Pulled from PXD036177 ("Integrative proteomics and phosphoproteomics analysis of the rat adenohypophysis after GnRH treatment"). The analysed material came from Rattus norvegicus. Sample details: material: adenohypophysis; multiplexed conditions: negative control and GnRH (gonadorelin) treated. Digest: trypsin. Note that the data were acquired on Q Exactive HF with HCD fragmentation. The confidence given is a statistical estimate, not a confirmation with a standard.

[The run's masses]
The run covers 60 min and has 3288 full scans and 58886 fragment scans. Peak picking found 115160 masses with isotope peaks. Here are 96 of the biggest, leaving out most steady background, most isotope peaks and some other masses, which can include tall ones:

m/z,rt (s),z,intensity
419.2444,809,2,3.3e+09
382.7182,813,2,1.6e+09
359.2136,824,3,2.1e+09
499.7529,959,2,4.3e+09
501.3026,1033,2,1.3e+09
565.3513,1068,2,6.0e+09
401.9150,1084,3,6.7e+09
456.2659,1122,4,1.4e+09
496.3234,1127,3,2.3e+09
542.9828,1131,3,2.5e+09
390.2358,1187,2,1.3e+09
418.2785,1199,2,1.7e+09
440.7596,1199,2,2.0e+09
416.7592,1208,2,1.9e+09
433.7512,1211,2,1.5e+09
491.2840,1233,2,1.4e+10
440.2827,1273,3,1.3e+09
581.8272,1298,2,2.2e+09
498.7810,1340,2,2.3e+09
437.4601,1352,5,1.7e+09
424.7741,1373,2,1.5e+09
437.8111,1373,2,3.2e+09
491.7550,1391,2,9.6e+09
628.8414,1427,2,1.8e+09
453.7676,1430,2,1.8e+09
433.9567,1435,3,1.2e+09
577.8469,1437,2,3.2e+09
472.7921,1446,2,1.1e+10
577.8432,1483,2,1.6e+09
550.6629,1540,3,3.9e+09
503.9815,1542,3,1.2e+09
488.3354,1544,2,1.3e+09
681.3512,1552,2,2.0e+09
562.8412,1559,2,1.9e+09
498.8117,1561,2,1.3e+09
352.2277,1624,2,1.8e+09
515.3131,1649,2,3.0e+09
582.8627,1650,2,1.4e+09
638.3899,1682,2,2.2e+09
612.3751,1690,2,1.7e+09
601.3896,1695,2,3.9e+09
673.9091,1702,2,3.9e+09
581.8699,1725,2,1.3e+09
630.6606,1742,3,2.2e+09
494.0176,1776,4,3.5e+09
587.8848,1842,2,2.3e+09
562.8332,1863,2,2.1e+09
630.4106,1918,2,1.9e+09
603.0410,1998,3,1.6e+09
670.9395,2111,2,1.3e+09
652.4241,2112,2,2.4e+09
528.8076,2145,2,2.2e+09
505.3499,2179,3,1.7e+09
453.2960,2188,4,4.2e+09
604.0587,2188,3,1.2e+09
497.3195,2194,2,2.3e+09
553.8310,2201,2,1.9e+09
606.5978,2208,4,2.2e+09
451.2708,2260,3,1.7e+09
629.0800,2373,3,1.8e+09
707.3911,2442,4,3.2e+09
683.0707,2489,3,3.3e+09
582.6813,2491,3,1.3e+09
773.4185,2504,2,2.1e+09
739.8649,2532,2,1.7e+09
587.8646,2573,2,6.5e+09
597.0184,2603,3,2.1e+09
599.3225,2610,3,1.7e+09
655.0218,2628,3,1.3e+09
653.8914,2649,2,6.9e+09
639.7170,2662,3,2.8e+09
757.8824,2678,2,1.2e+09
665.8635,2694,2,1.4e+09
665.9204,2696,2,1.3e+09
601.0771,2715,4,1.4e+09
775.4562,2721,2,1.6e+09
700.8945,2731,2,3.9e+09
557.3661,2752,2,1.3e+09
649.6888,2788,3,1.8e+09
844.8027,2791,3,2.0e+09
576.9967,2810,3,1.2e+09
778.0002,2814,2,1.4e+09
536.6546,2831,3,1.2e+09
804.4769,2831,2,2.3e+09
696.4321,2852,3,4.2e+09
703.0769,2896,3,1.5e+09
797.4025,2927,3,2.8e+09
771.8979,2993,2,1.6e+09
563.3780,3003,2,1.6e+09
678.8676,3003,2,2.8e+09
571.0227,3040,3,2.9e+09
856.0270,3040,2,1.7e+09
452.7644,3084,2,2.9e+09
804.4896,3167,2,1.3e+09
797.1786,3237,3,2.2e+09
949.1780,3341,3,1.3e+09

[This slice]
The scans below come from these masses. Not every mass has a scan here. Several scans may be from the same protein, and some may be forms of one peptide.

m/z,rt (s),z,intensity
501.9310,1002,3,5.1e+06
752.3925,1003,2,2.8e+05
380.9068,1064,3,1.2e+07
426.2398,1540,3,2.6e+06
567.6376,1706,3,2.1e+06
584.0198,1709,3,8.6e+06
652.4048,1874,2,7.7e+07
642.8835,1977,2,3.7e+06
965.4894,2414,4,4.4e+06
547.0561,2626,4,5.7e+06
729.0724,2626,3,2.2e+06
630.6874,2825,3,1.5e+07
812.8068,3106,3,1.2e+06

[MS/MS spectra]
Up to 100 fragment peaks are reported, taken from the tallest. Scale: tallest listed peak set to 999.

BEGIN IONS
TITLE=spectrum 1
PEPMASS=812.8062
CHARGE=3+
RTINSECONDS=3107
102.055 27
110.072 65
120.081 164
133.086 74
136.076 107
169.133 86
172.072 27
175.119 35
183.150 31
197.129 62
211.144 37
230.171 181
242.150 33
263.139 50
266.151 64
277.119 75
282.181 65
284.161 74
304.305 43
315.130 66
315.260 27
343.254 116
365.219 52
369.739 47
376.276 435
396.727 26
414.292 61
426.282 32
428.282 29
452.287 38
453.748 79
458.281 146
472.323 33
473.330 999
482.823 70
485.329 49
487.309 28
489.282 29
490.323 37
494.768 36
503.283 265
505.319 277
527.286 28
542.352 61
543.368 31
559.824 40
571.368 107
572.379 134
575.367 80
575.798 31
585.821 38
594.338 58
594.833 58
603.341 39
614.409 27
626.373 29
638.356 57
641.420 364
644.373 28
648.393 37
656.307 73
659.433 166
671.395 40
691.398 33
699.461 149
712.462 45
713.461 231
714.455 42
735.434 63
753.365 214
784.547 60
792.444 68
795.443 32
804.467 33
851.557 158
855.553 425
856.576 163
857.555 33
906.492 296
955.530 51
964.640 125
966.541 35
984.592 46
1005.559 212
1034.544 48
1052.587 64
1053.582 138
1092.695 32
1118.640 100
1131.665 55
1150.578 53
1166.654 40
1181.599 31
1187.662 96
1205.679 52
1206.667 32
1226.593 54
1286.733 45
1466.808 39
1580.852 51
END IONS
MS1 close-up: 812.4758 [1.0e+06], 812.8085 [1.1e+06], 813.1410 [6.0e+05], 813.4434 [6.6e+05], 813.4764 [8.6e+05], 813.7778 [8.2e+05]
Plausible peptides:
- [TMT6plex]-IAASYGNVISVFEPVSVPK[TMT6plex] isolated at M+1 | almost certain
Source protein: DmX-like protein 1 (Dmxl1, A0A8I5ZU67)
Marked peaks: 376.276: y1; 473.330: y2; 659.433: y4; 855.553: y6; 428.282: y6(2+); 984.592: y7; 1131.665: y8; 343.254: b1; 414.292: b2; 485.329: b3; 735.434: b5; 792.444: b6; 906.492: b7; 1005.559: b8; 1118.640: b9; 1205.679: b10; 1580.852: b13; 641.420: y4-H2O; 1187.662: b10-H2O; 1286.733: b11-H2O; 315.260: a1; 169.133: PV-CO internal; 172.072: GN internal; 197.129: PV internal; 266.151: PVS-H2O internal; 277.119: FE internal; 284.161: PVS internal; 102.055: E immonium; 120.081: F immonium; 136.076: Y immonium; 230.171: tag ion

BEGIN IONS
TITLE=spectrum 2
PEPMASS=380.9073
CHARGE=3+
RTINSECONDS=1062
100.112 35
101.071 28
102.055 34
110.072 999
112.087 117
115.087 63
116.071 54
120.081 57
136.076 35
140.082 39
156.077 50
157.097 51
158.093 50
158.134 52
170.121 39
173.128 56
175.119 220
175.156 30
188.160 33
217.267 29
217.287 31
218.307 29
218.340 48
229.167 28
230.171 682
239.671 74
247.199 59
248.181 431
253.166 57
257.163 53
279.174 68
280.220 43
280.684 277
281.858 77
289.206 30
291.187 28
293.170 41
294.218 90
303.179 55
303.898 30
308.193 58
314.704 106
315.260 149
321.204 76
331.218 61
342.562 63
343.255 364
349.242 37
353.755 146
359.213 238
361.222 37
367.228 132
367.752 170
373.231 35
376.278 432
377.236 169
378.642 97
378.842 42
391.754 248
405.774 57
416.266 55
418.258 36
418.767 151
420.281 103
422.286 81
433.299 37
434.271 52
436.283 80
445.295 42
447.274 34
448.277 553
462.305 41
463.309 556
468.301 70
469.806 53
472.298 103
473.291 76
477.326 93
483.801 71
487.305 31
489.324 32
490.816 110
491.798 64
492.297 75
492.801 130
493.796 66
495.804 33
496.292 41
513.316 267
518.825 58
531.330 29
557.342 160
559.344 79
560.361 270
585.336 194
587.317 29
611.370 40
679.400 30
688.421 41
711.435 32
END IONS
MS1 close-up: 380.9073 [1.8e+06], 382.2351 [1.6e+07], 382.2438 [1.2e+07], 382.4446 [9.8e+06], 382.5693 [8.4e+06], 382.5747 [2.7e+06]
Plausible peptides:
- [TMT6plex]-EIRPLQR | highly likely
Source protein: DmX-like protein 1 (Dmxl1, A0A8I5ZU67)
Marked peaks: 175.119: y1; 303.179: y2; 416.266: y3; 513.316: y4; 257.163: y4(2+); 391.754: y6(2+); 359.213: b1; 472.298: b2; 314.704: b3(2+); 483.801: b6(2+); 158.093: y1-NH3; 496.292: y4-NH3; 611.370: b3-NH3; 331.218: a1; 101.071: Q immonium; 102.055: E immonium; 112.087: R-NH3 immonium; 230.171: tag ion

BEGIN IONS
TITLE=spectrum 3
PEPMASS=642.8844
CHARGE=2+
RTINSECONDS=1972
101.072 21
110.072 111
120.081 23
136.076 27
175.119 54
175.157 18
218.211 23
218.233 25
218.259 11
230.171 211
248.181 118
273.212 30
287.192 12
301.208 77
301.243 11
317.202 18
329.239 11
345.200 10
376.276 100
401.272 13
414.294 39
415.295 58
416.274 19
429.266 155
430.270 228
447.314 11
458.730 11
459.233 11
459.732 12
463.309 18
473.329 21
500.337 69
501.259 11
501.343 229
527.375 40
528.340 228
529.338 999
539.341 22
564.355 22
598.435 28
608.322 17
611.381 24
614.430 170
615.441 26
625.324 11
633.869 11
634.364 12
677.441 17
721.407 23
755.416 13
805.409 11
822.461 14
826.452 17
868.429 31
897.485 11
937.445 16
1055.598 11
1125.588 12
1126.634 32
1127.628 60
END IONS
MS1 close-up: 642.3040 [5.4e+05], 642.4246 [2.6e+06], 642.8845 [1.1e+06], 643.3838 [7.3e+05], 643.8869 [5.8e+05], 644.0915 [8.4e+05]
Plausible peptides:
- [TMT6plex]-GSSFLTSK[TMT6plex] | highly likely
Source protein: DmX-like protein 1 (Dmxl1, A0A8I5ZU67)
Marked peaks: 376.276: y1; 463.309: y2; 564.355: y3; 677.441: y4; 287.192: b1; 608.322: b4; 721.407: b5; 822.461: b6; 633.869: p-H2O(2+); 634.364: p-NH3(2+); 120.081: F immonium; 230.171: tag ion

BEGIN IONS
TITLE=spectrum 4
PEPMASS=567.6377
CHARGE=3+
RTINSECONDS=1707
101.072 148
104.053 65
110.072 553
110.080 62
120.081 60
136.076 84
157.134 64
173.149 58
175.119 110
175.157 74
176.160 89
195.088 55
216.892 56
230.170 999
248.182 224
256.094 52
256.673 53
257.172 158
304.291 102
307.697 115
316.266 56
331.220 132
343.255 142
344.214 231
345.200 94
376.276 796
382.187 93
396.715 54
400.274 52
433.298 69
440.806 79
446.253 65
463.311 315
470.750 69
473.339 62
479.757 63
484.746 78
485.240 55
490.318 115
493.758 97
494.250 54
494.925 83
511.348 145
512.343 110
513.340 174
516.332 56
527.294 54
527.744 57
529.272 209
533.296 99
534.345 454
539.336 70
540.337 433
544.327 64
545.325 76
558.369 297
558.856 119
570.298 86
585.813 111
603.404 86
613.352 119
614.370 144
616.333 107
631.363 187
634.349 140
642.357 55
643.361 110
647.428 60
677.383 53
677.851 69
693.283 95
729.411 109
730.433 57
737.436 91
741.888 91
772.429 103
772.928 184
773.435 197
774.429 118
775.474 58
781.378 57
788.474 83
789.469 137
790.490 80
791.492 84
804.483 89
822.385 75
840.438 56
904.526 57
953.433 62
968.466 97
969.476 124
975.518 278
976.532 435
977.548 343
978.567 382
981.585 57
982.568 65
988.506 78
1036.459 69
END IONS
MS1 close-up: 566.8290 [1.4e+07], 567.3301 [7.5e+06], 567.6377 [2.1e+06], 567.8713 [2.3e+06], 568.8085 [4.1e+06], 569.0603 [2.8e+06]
Plausible peptides:
- [TMT6plex]-TMATM[Oxidation]GDTLASK[TMT6plex] | almost certain
Source protein: Protein transport protein sec16 (Sec16a, A0A8I5ZTA3)
Marked peaks: 376.276: y1; 463.311: y2; 534.345: y3; 647.428: y4; 331.220: b1; 533.296: b3; 634.349: b4; 781.378: b5; 953.433: b7; 516.332: y3-H2O; 616.333: b4-H2O; 1036.459: b8-H2O; 104.053: M immonium; 230.170: tag ion

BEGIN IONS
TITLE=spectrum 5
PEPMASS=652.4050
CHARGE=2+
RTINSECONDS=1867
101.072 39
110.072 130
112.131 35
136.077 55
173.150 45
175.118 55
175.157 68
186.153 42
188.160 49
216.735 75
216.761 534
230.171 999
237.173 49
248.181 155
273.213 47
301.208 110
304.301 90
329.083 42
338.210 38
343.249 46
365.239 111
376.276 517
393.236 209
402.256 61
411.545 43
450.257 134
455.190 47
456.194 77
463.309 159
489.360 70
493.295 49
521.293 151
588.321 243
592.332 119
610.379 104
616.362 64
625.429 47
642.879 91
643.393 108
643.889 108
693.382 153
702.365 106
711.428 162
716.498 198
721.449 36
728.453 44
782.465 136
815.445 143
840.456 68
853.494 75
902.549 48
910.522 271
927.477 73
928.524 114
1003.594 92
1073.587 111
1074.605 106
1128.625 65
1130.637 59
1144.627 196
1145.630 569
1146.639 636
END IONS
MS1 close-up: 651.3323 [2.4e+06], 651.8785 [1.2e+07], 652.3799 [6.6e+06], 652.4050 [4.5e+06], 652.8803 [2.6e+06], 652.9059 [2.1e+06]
Plausible peptides:
- [TMT6plex]-ATADNLIK[TMT6plex] | almost certain
Source protein: Enoyl-CoA delta isomerase 1, mitochondrial (Eci1, P23965)
Marked peaks: 376.276: y1; 489.360: y2; 716.498: y4; 902.549: y6; 1003.594: y7; 301.208: b1; 402.256: b2; 588.321: b4; 702.365: b5; 815.445: b6; 928.524: b7; 493.295: y7-H2O(2+); 910.522: b7-H2O; 273.213: a1; 643.393: p-H2O(2+); 643.889: p-NH3(2+); 230.171: tag ion
Likely co-fragmented peptide: [TMT6plex]-YGAATFSK[TMT6plex], 2+, precursor 651.88. Ions: 450.257: b2; 463.309: y2; 521.293: b3; 592.332: b4; 610.379: y3; 693.382: b5; 711.428: y4; 782.465: y5; 853.494: y6; 927.477: b7

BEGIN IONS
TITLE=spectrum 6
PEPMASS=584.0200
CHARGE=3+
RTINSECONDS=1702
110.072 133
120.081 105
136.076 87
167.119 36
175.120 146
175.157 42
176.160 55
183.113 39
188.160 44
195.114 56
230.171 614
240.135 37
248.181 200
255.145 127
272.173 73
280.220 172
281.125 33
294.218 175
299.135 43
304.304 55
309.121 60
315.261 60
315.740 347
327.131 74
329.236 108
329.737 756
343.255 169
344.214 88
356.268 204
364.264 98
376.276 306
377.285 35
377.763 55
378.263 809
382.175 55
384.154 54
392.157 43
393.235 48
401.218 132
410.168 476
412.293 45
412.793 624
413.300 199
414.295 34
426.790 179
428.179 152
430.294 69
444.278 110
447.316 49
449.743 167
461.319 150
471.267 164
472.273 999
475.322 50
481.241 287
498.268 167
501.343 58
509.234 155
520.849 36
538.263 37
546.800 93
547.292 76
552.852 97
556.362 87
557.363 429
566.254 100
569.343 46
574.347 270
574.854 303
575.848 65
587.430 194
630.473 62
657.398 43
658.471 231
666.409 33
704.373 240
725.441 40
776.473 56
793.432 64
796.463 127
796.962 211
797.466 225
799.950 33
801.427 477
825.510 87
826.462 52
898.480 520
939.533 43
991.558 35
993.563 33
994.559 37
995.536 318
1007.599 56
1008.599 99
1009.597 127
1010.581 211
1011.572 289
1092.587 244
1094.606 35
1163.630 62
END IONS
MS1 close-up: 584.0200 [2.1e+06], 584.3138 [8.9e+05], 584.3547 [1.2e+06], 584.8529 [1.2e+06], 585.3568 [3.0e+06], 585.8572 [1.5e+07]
Plausible peptides:
- [TMT6plex]-K[TMT6plex]APPPPPTSFPR | almost certain
Source protein: Protein transport protein sec16 (Sec16a, A0A8I5ZTA3)
Marked peaks: 175.120: y1; 272.173: y2; 704.373: y6; 801.427: y7; 401.218: y7(2+); 898.480: y8; 449.743: y8(2+); 995.536: y9; 498.268: y9(2+); 1092.587: y10; 546.800: y10(2+); 1163.630: y11; 587.430: b1; 294.218: b1(2+); 658.471: b2; 329.737: b2(2+); 378.263: b3(2+); 426.790: b4(2+); 475.322: b5(2+); 666.409: b9(2+); 255.145: y2-NH3; 657.398: b9-H2O(2+); 630.473: a2; 120.081: F immonium; 230.171: tag ion

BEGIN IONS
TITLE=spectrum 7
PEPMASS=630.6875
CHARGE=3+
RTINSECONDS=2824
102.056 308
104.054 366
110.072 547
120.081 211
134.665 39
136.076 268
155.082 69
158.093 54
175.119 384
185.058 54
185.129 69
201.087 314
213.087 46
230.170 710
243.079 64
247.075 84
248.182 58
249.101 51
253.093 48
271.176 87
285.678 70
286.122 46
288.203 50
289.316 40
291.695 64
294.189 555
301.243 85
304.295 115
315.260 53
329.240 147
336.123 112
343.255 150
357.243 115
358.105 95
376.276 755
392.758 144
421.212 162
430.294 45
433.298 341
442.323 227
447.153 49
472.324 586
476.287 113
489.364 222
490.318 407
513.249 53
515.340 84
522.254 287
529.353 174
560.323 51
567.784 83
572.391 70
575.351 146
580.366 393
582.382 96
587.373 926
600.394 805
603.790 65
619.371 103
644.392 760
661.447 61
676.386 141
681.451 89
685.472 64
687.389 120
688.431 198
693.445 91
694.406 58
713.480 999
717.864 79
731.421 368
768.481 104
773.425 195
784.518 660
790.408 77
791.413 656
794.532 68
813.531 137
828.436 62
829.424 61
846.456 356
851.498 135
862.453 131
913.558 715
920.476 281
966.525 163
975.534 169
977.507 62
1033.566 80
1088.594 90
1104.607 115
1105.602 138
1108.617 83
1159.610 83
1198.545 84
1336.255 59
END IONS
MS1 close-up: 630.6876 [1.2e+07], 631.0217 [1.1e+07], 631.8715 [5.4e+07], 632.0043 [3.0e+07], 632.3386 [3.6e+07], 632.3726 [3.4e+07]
Plausible peptides:
- [TMT6plex]-VISALAEMDSGPNK[TMT6plex] | almost certain
Source protein: Kinesin-like protein KIF1A (Kif1a, F1M4A4)
Marked peaks: 376.276: y1; 490.318: y2; 587.373: y3; 294.189: y3(2+); 644.392: y4; 731.421: y5; 846.456: y6; 977.507: y7; 329.240: b1; 442.323: b2; 529.353: b3; 600.394: b4; 713.480: b5; 784.518: b6; 913.558: b7; 1159.610: b9; 285.678: y3-NH3(2+); 828.436: y6-H2O; 829.424: y6-NH3; 582.382: b4-H2O; 301.243: a1; 155.082: GP internal; 185.129: AL internal; 201.087: AE internal; 247.075: MD internal; 447.153: AEMD internal; 102.056: E immonium; 104.054: M immonium; 230.170: tag ion

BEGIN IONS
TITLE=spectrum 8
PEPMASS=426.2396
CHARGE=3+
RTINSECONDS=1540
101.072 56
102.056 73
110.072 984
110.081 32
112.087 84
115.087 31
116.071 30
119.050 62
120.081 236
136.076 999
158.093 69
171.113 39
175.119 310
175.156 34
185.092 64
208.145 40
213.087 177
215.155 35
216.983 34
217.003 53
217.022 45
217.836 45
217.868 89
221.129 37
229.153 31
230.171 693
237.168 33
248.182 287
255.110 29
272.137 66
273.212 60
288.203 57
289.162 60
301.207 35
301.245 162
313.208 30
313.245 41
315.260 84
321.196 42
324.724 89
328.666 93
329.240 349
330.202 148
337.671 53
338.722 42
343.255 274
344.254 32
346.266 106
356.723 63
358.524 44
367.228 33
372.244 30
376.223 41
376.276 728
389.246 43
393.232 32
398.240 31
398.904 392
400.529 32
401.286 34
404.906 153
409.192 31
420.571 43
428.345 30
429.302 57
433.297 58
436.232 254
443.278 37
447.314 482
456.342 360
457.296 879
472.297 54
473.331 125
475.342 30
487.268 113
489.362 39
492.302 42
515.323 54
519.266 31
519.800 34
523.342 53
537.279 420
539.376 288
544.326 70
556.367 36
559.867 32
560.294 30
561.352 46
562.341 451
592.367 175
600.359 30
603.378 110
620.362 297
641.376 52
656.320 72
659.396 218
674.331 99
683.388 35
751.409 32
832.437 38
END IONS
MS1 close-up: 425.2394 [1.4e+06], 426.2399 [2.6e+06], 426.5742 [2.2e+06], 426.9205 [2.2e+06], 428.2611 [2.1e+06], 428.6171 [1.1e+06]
Plausible peptides:
- [TMT6plex]-LLM[Oxidation]HTFNR | almost certain
Source protein: Kinesin-like protein KIF1A (Kif1a, F1M4A4)
Marked peaks: 175.119: y1; 289.162: y2; 436.232: y3; 537.279: y4; 674.331: y5; 337.671: y5(2+); 343.255: b1; 456.342: b2; 603.378: b3; 158.093: y1-NH3; 272.137: y2-NH3; 519.266: y4-H2O; 656.320: y5-H2O; 328.666: y5-H2O(2+); 539.376: b3-CH4SO; 315.260: a1; 428.345: a2; 404.906: p-CH4SO(3+); 420.571: p-NH3(3+); 110.072: H immonium; 112.087: R-NH3 immonium; 120.081: F immonium; 230.171: tag ion

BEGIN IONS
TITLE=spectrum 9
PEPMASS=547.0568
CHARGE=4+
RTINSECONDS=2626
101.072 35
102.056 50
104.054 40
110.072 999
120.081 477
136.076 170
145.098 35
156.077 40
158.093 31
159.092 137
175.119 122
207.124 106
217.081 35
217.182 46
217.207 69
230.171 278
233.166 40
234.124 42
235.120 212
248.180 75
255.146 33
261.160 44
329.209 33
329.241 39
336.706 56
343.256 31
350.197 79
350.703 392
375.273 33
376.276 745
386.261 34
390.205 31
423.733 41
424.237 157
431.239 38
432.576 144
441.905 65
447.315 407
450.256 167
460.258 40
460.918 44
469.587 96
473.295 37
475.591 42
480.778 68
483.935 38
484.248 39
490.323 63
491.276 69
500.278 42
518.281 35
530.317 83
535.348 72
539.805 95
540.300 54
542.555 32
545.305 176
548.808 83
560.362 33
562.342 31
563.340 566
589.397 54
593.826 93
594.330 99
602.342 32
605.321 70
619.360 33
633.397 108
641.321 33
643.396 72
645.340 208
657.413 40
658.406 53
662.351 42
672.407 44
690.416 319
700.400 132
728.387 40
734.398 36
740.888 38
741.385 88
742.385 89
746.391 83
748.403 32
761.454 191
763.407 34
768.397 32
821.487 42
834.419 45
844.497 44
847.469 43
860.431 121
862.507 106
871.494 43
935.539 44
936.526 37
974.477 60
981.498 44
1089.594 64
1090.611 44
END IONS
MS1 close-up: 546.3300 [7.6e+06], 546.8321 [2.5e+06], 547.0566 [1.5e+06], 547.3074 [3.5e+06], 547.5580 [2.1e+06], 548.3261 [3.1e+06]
Plausible peptides:
- [TMT6plex]-GYLHFLEPHTAGWAK[TMT6plex] | almost certain
Source protein: Kinesin-like protein KIF1A (Kif1a, F1M4A4)
Marked peaks: 376.276: y1; 447.315: y2; 633.397: y3; 690.416: y4; 761.454: y5; 862.507: y6; 500.278: y7(2+); 548.808: y8(2+); 450.256: b2; 563.340: b3; 700.400: b4; 350.703: b4(2+); 847.469: b5; 424.237: b5(2+); 480.778: b6(2+); 1089.594: b7; 545.305: b7(2+); 593.826: b8(2+); 662.351: b9(2+); 441.905: b9(3+); 475.591: b10(3+); 748.403: b11(2+); 518.281: b12(3+); 672.407: y4-H2O; 844.497: y6-H2O; 491.276: y7-H2O(2+); 539.805: y8-H2O(2+); 540.300: y8-NH3(2+); 734.398: y11-H2O(2+); 535.348: a3; 542.555: p-H2O(4+); 207.124: PH-CO internal; 233.166: FL-CO internal; 235.120: PH internal; 261.160: FL internal; 390.205: FLE internal; 102.056: E immonium; 110.072: H immonium; 120.081: F immonium; 136.076: Y immonium; 159.092: W immonium; 230.171: tag ion; 594.330: b8(2+) isotope

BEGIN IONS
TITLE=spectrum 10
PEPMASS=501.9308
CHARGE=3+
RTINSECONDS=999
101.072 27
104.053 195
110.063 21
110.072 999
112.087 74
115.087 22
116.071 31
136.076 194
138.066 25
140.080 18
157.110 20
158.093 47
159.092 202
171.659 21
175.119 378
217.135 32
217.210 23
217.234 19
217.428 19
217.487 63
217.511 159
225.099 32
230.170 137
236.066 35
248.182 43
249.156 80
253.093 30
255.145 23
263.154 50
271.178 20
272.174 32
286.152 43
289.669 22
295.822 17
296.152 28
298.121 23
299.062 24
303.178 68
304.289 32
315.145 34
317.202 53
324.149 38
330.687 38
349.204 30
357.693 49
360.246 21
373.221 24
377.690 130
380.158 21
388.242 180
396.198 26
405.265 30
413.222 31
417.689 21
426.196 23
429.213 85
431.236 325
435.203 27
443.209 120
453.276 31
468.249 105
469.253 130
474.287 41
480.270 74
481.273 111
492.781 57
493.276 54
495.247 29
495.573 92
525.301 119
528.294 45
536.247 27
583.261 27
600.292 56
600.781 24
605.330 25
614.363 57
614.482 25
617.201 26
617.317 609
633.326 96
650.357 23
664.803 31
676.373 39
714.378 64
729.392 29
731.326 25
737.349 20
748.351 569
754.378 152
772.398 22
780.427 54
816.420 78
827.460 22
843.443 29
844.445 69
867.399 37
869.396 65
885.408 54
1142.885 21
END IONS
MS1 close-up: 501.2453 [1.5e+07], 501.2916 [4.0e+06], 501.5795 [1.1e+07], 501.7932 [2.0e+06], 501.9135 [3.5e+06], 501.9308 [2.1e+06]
Plausible peptides:
- [TMT6plex]-ASHYSDQLTPR | almost certain
Source protein: Protein transport protein sec16 (Sec16a, A0A8I5ZTA3)
Marked peaks: 175.119: y1; 272.174: y2; 373.221: y3; 614.363: y5; 729.392: y6; 816.420: y7; 388.242: b2; 525.301: b3; 263.154: b3(2+); 157.110: y1-H2O; 158.093: y1-NH3; 255.145: y2-NH3; 360.246: a2; 101.072: Q immonium; 110.072: H immonium; 112.087: R-NH3 immonium; 136.076: Y immonium; 230.170: tag ion
Likely co-fragmented peptide: [TMT6plex]-SANMDHWQQR, 3+, precursor 501.24. Ions: 303.178: y2; 431.236: y3; 617.317: y4; 633.326: b4; 748.351: b5; 754.378: y5; 885.408: b6

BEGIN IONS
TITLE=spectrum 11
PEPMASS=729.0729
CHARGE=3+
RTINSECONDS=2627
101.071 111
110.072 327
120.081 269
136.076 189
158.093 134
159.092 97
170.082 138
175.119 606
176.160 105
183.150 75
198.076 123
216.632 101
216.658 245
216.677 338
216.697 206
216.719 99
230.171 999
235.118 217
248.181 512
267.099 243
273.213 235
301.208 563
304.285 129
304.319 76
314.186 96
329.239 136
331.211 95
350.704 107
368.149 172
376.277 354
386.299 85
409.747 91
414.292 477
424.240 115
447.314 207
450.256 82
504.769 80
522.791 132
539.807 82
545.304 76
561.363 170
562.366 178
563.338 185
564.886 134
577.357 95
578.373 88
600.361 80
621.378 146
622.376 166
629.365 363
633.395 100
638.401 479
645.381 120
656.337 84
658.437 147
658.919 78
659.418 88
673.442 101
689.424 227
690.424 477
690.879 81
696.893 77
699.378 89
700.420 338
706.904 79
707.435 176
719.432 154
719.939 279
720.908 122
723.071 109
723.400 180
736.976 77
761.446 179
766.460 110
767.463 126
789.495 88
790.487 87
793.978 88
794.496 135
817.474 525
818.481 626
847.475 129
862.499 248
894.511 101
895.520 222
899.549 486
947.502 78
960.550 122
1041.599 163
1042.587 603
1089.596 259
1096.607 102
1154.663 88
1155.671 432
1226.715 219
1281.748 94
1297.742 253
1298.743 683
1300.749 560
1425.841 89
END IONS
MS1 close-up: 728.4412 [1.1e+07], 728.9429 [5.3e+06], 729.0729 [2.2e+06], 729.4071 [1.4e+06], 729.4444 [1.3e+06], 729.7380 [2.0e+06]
Same neutral mass as scan 9, in a different charge state and at about the same time. The peaks in common include that scan's b7, b7(2+), y1, y2, y3, y4, y5 and y6.
Plausible peptides:
- [TMT6plex]-GYLHFLEPHTAGWAK[TMT6plex] | almost certain
Source protein: Kinesin-like protein KIF1A (Kif1a, F1M4A4)
Marked peaks: 376.277: y1; 447.314: y2; 633.395: y3; 690.424: y4; 761.446: y5; 862.499: y6; 1096.607: y8; 450.256: b2; 563.338: b3; 350.704: b4(2+); 847.475: b5; 424.240: b5(2+); 960.550: b6; 1089.596: b7; 545.304: b7(2+); 539.807: y8-H2O(2+); 723.071: p-H2O(3+); 723.400: p-NH3(3+); 110.072: H immonium; 120.081: F immonium; 136.076: Y immonium; 159.092: W immonium; 230.171: tag ion
Likely co-fragmented peptide: [TMT6plex]-AIFQQPPLGVR, 2+, precursor 727.94. Ions: 175.119: y1; 331.211: y3; 414.292: b2; 561.363: b3; 638.401: y6; 689.424: b4; 766.460: y7; 817.474: b5

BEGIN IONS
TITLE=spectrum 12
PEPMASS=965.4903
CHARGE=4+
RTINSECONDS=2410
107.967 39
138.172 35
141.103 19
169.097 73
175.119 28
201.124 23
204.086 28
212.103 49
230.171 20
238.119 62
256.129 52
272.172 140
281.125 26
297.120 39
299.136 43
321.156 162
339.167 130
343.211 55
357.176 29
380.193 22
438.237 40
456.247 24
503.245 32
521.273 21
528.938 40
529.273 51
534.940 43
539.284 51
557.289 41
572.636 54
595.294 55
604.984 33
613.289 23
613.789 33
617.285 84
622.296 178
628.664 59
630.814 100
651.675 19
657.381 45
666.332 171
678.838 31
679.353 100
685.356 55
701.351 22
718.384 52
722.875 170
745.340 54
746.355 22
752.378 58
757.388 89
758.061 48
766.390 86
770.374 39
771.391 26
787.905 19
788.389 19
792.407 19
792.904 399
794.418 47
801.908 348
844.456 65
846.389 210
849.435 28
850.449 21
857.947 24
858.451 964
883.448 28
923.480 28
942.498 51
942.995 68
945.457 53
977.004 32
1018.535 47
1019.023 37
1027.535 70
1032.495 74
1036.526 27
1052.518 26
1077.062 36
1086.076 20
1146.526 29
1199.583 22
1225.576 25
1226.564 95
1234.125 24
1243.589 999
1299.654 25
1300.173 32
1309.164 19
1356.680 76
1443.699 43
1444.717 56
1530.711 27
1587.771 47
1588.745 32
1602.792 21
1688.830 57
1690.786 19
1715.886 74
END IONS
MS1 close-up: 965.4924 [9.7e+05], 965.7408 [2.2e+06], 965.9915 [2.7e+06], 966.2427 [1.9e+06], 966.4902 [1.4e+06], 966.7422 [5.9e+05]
Plausible peptides:
- [TMT6plex]-ALGADHEEHAALSAIPASTVTGSSLPNSVTQNC[Carbamidomethyl]APR | almost certain
Source protein: Protein transport protein sec16 (Sec16a, A0A8I5ZTA3)
Marked peaks: 175.119: y1; 272.172: y2; 343.211: y3; 503.245: y4; 617.285: y5; 745.340: y6; 846.389: y7; 945.457: y8; 1032.495: y9; 1146.526: y10; 1243.589: y11; 622.296: y11(2+); 1356.680: y12; 678.838: y12(2+); 1443.699: y13; 1530.711: y14; 1587.771: y15; 1688.830: y16; 1300.173: y26(2+); 657.381: b5; 923.480: b7; 1052.518: b8; 595.294: b9(2+); 630.814: b10(2+); 666.332: b11(2+); 1444.717: b12; 722.875: b12(2+); 766.390: b13(2+); 1602.792: b14; 801.908: b14(2+); 534.940: b14(3+); 1715.886: b15; 858.451: b15(2+); 572.636: b15(3+); 604.984: b16(3+); 942.498: b17(2+); 628.664: b17(3+); 1036.526: b19(2+); 1086.076: b20(2+); 758.061: b21(3+); 1225.576: y11-H2O; 1226.564: y11-NH3; 613.289: y11-H2O(2+); 613.789: y11-NH3(2+); 1199.583: y24-NH3(2+); 757.388: b13-H2O(2+); 792.904: b14-H2O(2+); 849.435: b15-H2O(2+); 977.004: b18-H2O(2+); 1027.535: b19-H2O(2+); 1077.062: b20-H2O(2+); 1299.654: b25-H2O(2+); 141.103: PA-CO internal; 169.097: PA internal; 201.124: LS internal; 212.103: PN internal; 238.119: PAS-H2O internal; 256.129: PAS internal; 281.125: PNS-H2O internal; 299.136: PNS internal; 357.176: LGAD internal; 456.247: PASTV internal; 230.171: tag ion; 942.995: b17(2+) isotope

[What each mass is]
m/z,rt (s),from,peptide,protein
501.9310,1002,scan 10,[TMT6plex]-ASHYSDQLTPR,Sec16a
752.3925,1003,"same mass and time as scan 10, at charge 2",[TMT6plex]-ASHYSDQLTPR,Sec16a
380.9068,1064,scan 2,[TMT6plex]-EIRPLQR,Dmxl1
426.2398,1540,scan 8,[TMT6plex]-LLM[Oxidation]HTFNR,Kif1a
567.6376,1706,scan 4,[TMT6plex]-TMATM[Oxidation]GDTLASK[TMT6plex],Sec16a
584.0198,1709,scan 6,[TMT6plex]-K[TMT6plex]APPPPPTSFPR,Sec16a
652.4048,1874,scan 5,[TMT6plex]-ATADNLIK[TMT6plex],Eci1
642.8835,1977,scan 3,[TMT6plex]-GSSFLTSK[TMT6plex],Dmxl1
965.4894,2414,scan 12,[TMT6plex]-ALGADHEEHAALSAIPASTVTGSSLPNSVTQNC[Carbamidomethyl]APR,Sec16a
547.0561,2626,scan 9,[TMT6plex]-GYLHFLEPHTAGWAK[TMT6plex],Kif1a
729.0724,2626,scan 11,[TMT6plex]-GYLHFLEPHTAGWAK[TMT6plex],Kif1a
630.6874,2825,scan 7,[TMT6plex]-VISALAEMDSGPNK[TMT6plex],Kif1a
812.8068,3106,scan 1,[TMT6plex]-IAASYGNVISVFEPVSVPK[TMT6plex] isolated at M+1,Dmxl1

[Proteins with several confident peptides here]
- Scans 1, 2 and 3: 3 peptides of DmX-like protein 1 (Dmxl1, A0A8I5ZU67). These scans cover residues 72-90, 1895-1902 and 1982-1988 of its 3064 residues.
- Scans 4, 6, 10 and 12: 4 peptides of Protein transport protein sec16 (Sec16a, A0A8I5ZTA3). These scans cover residues 888-923, 1229-1239, 1725-1736 and 2159-2170 of its 2366 residues.
- Scans 7, 8, 9 and 11: 3 peptides of Kinesin-like protein KIF1A (Kif1a, F1M4A4). These scans cover residues 281-294, 1475-1482 and 1597-1611 of its 1707 residues.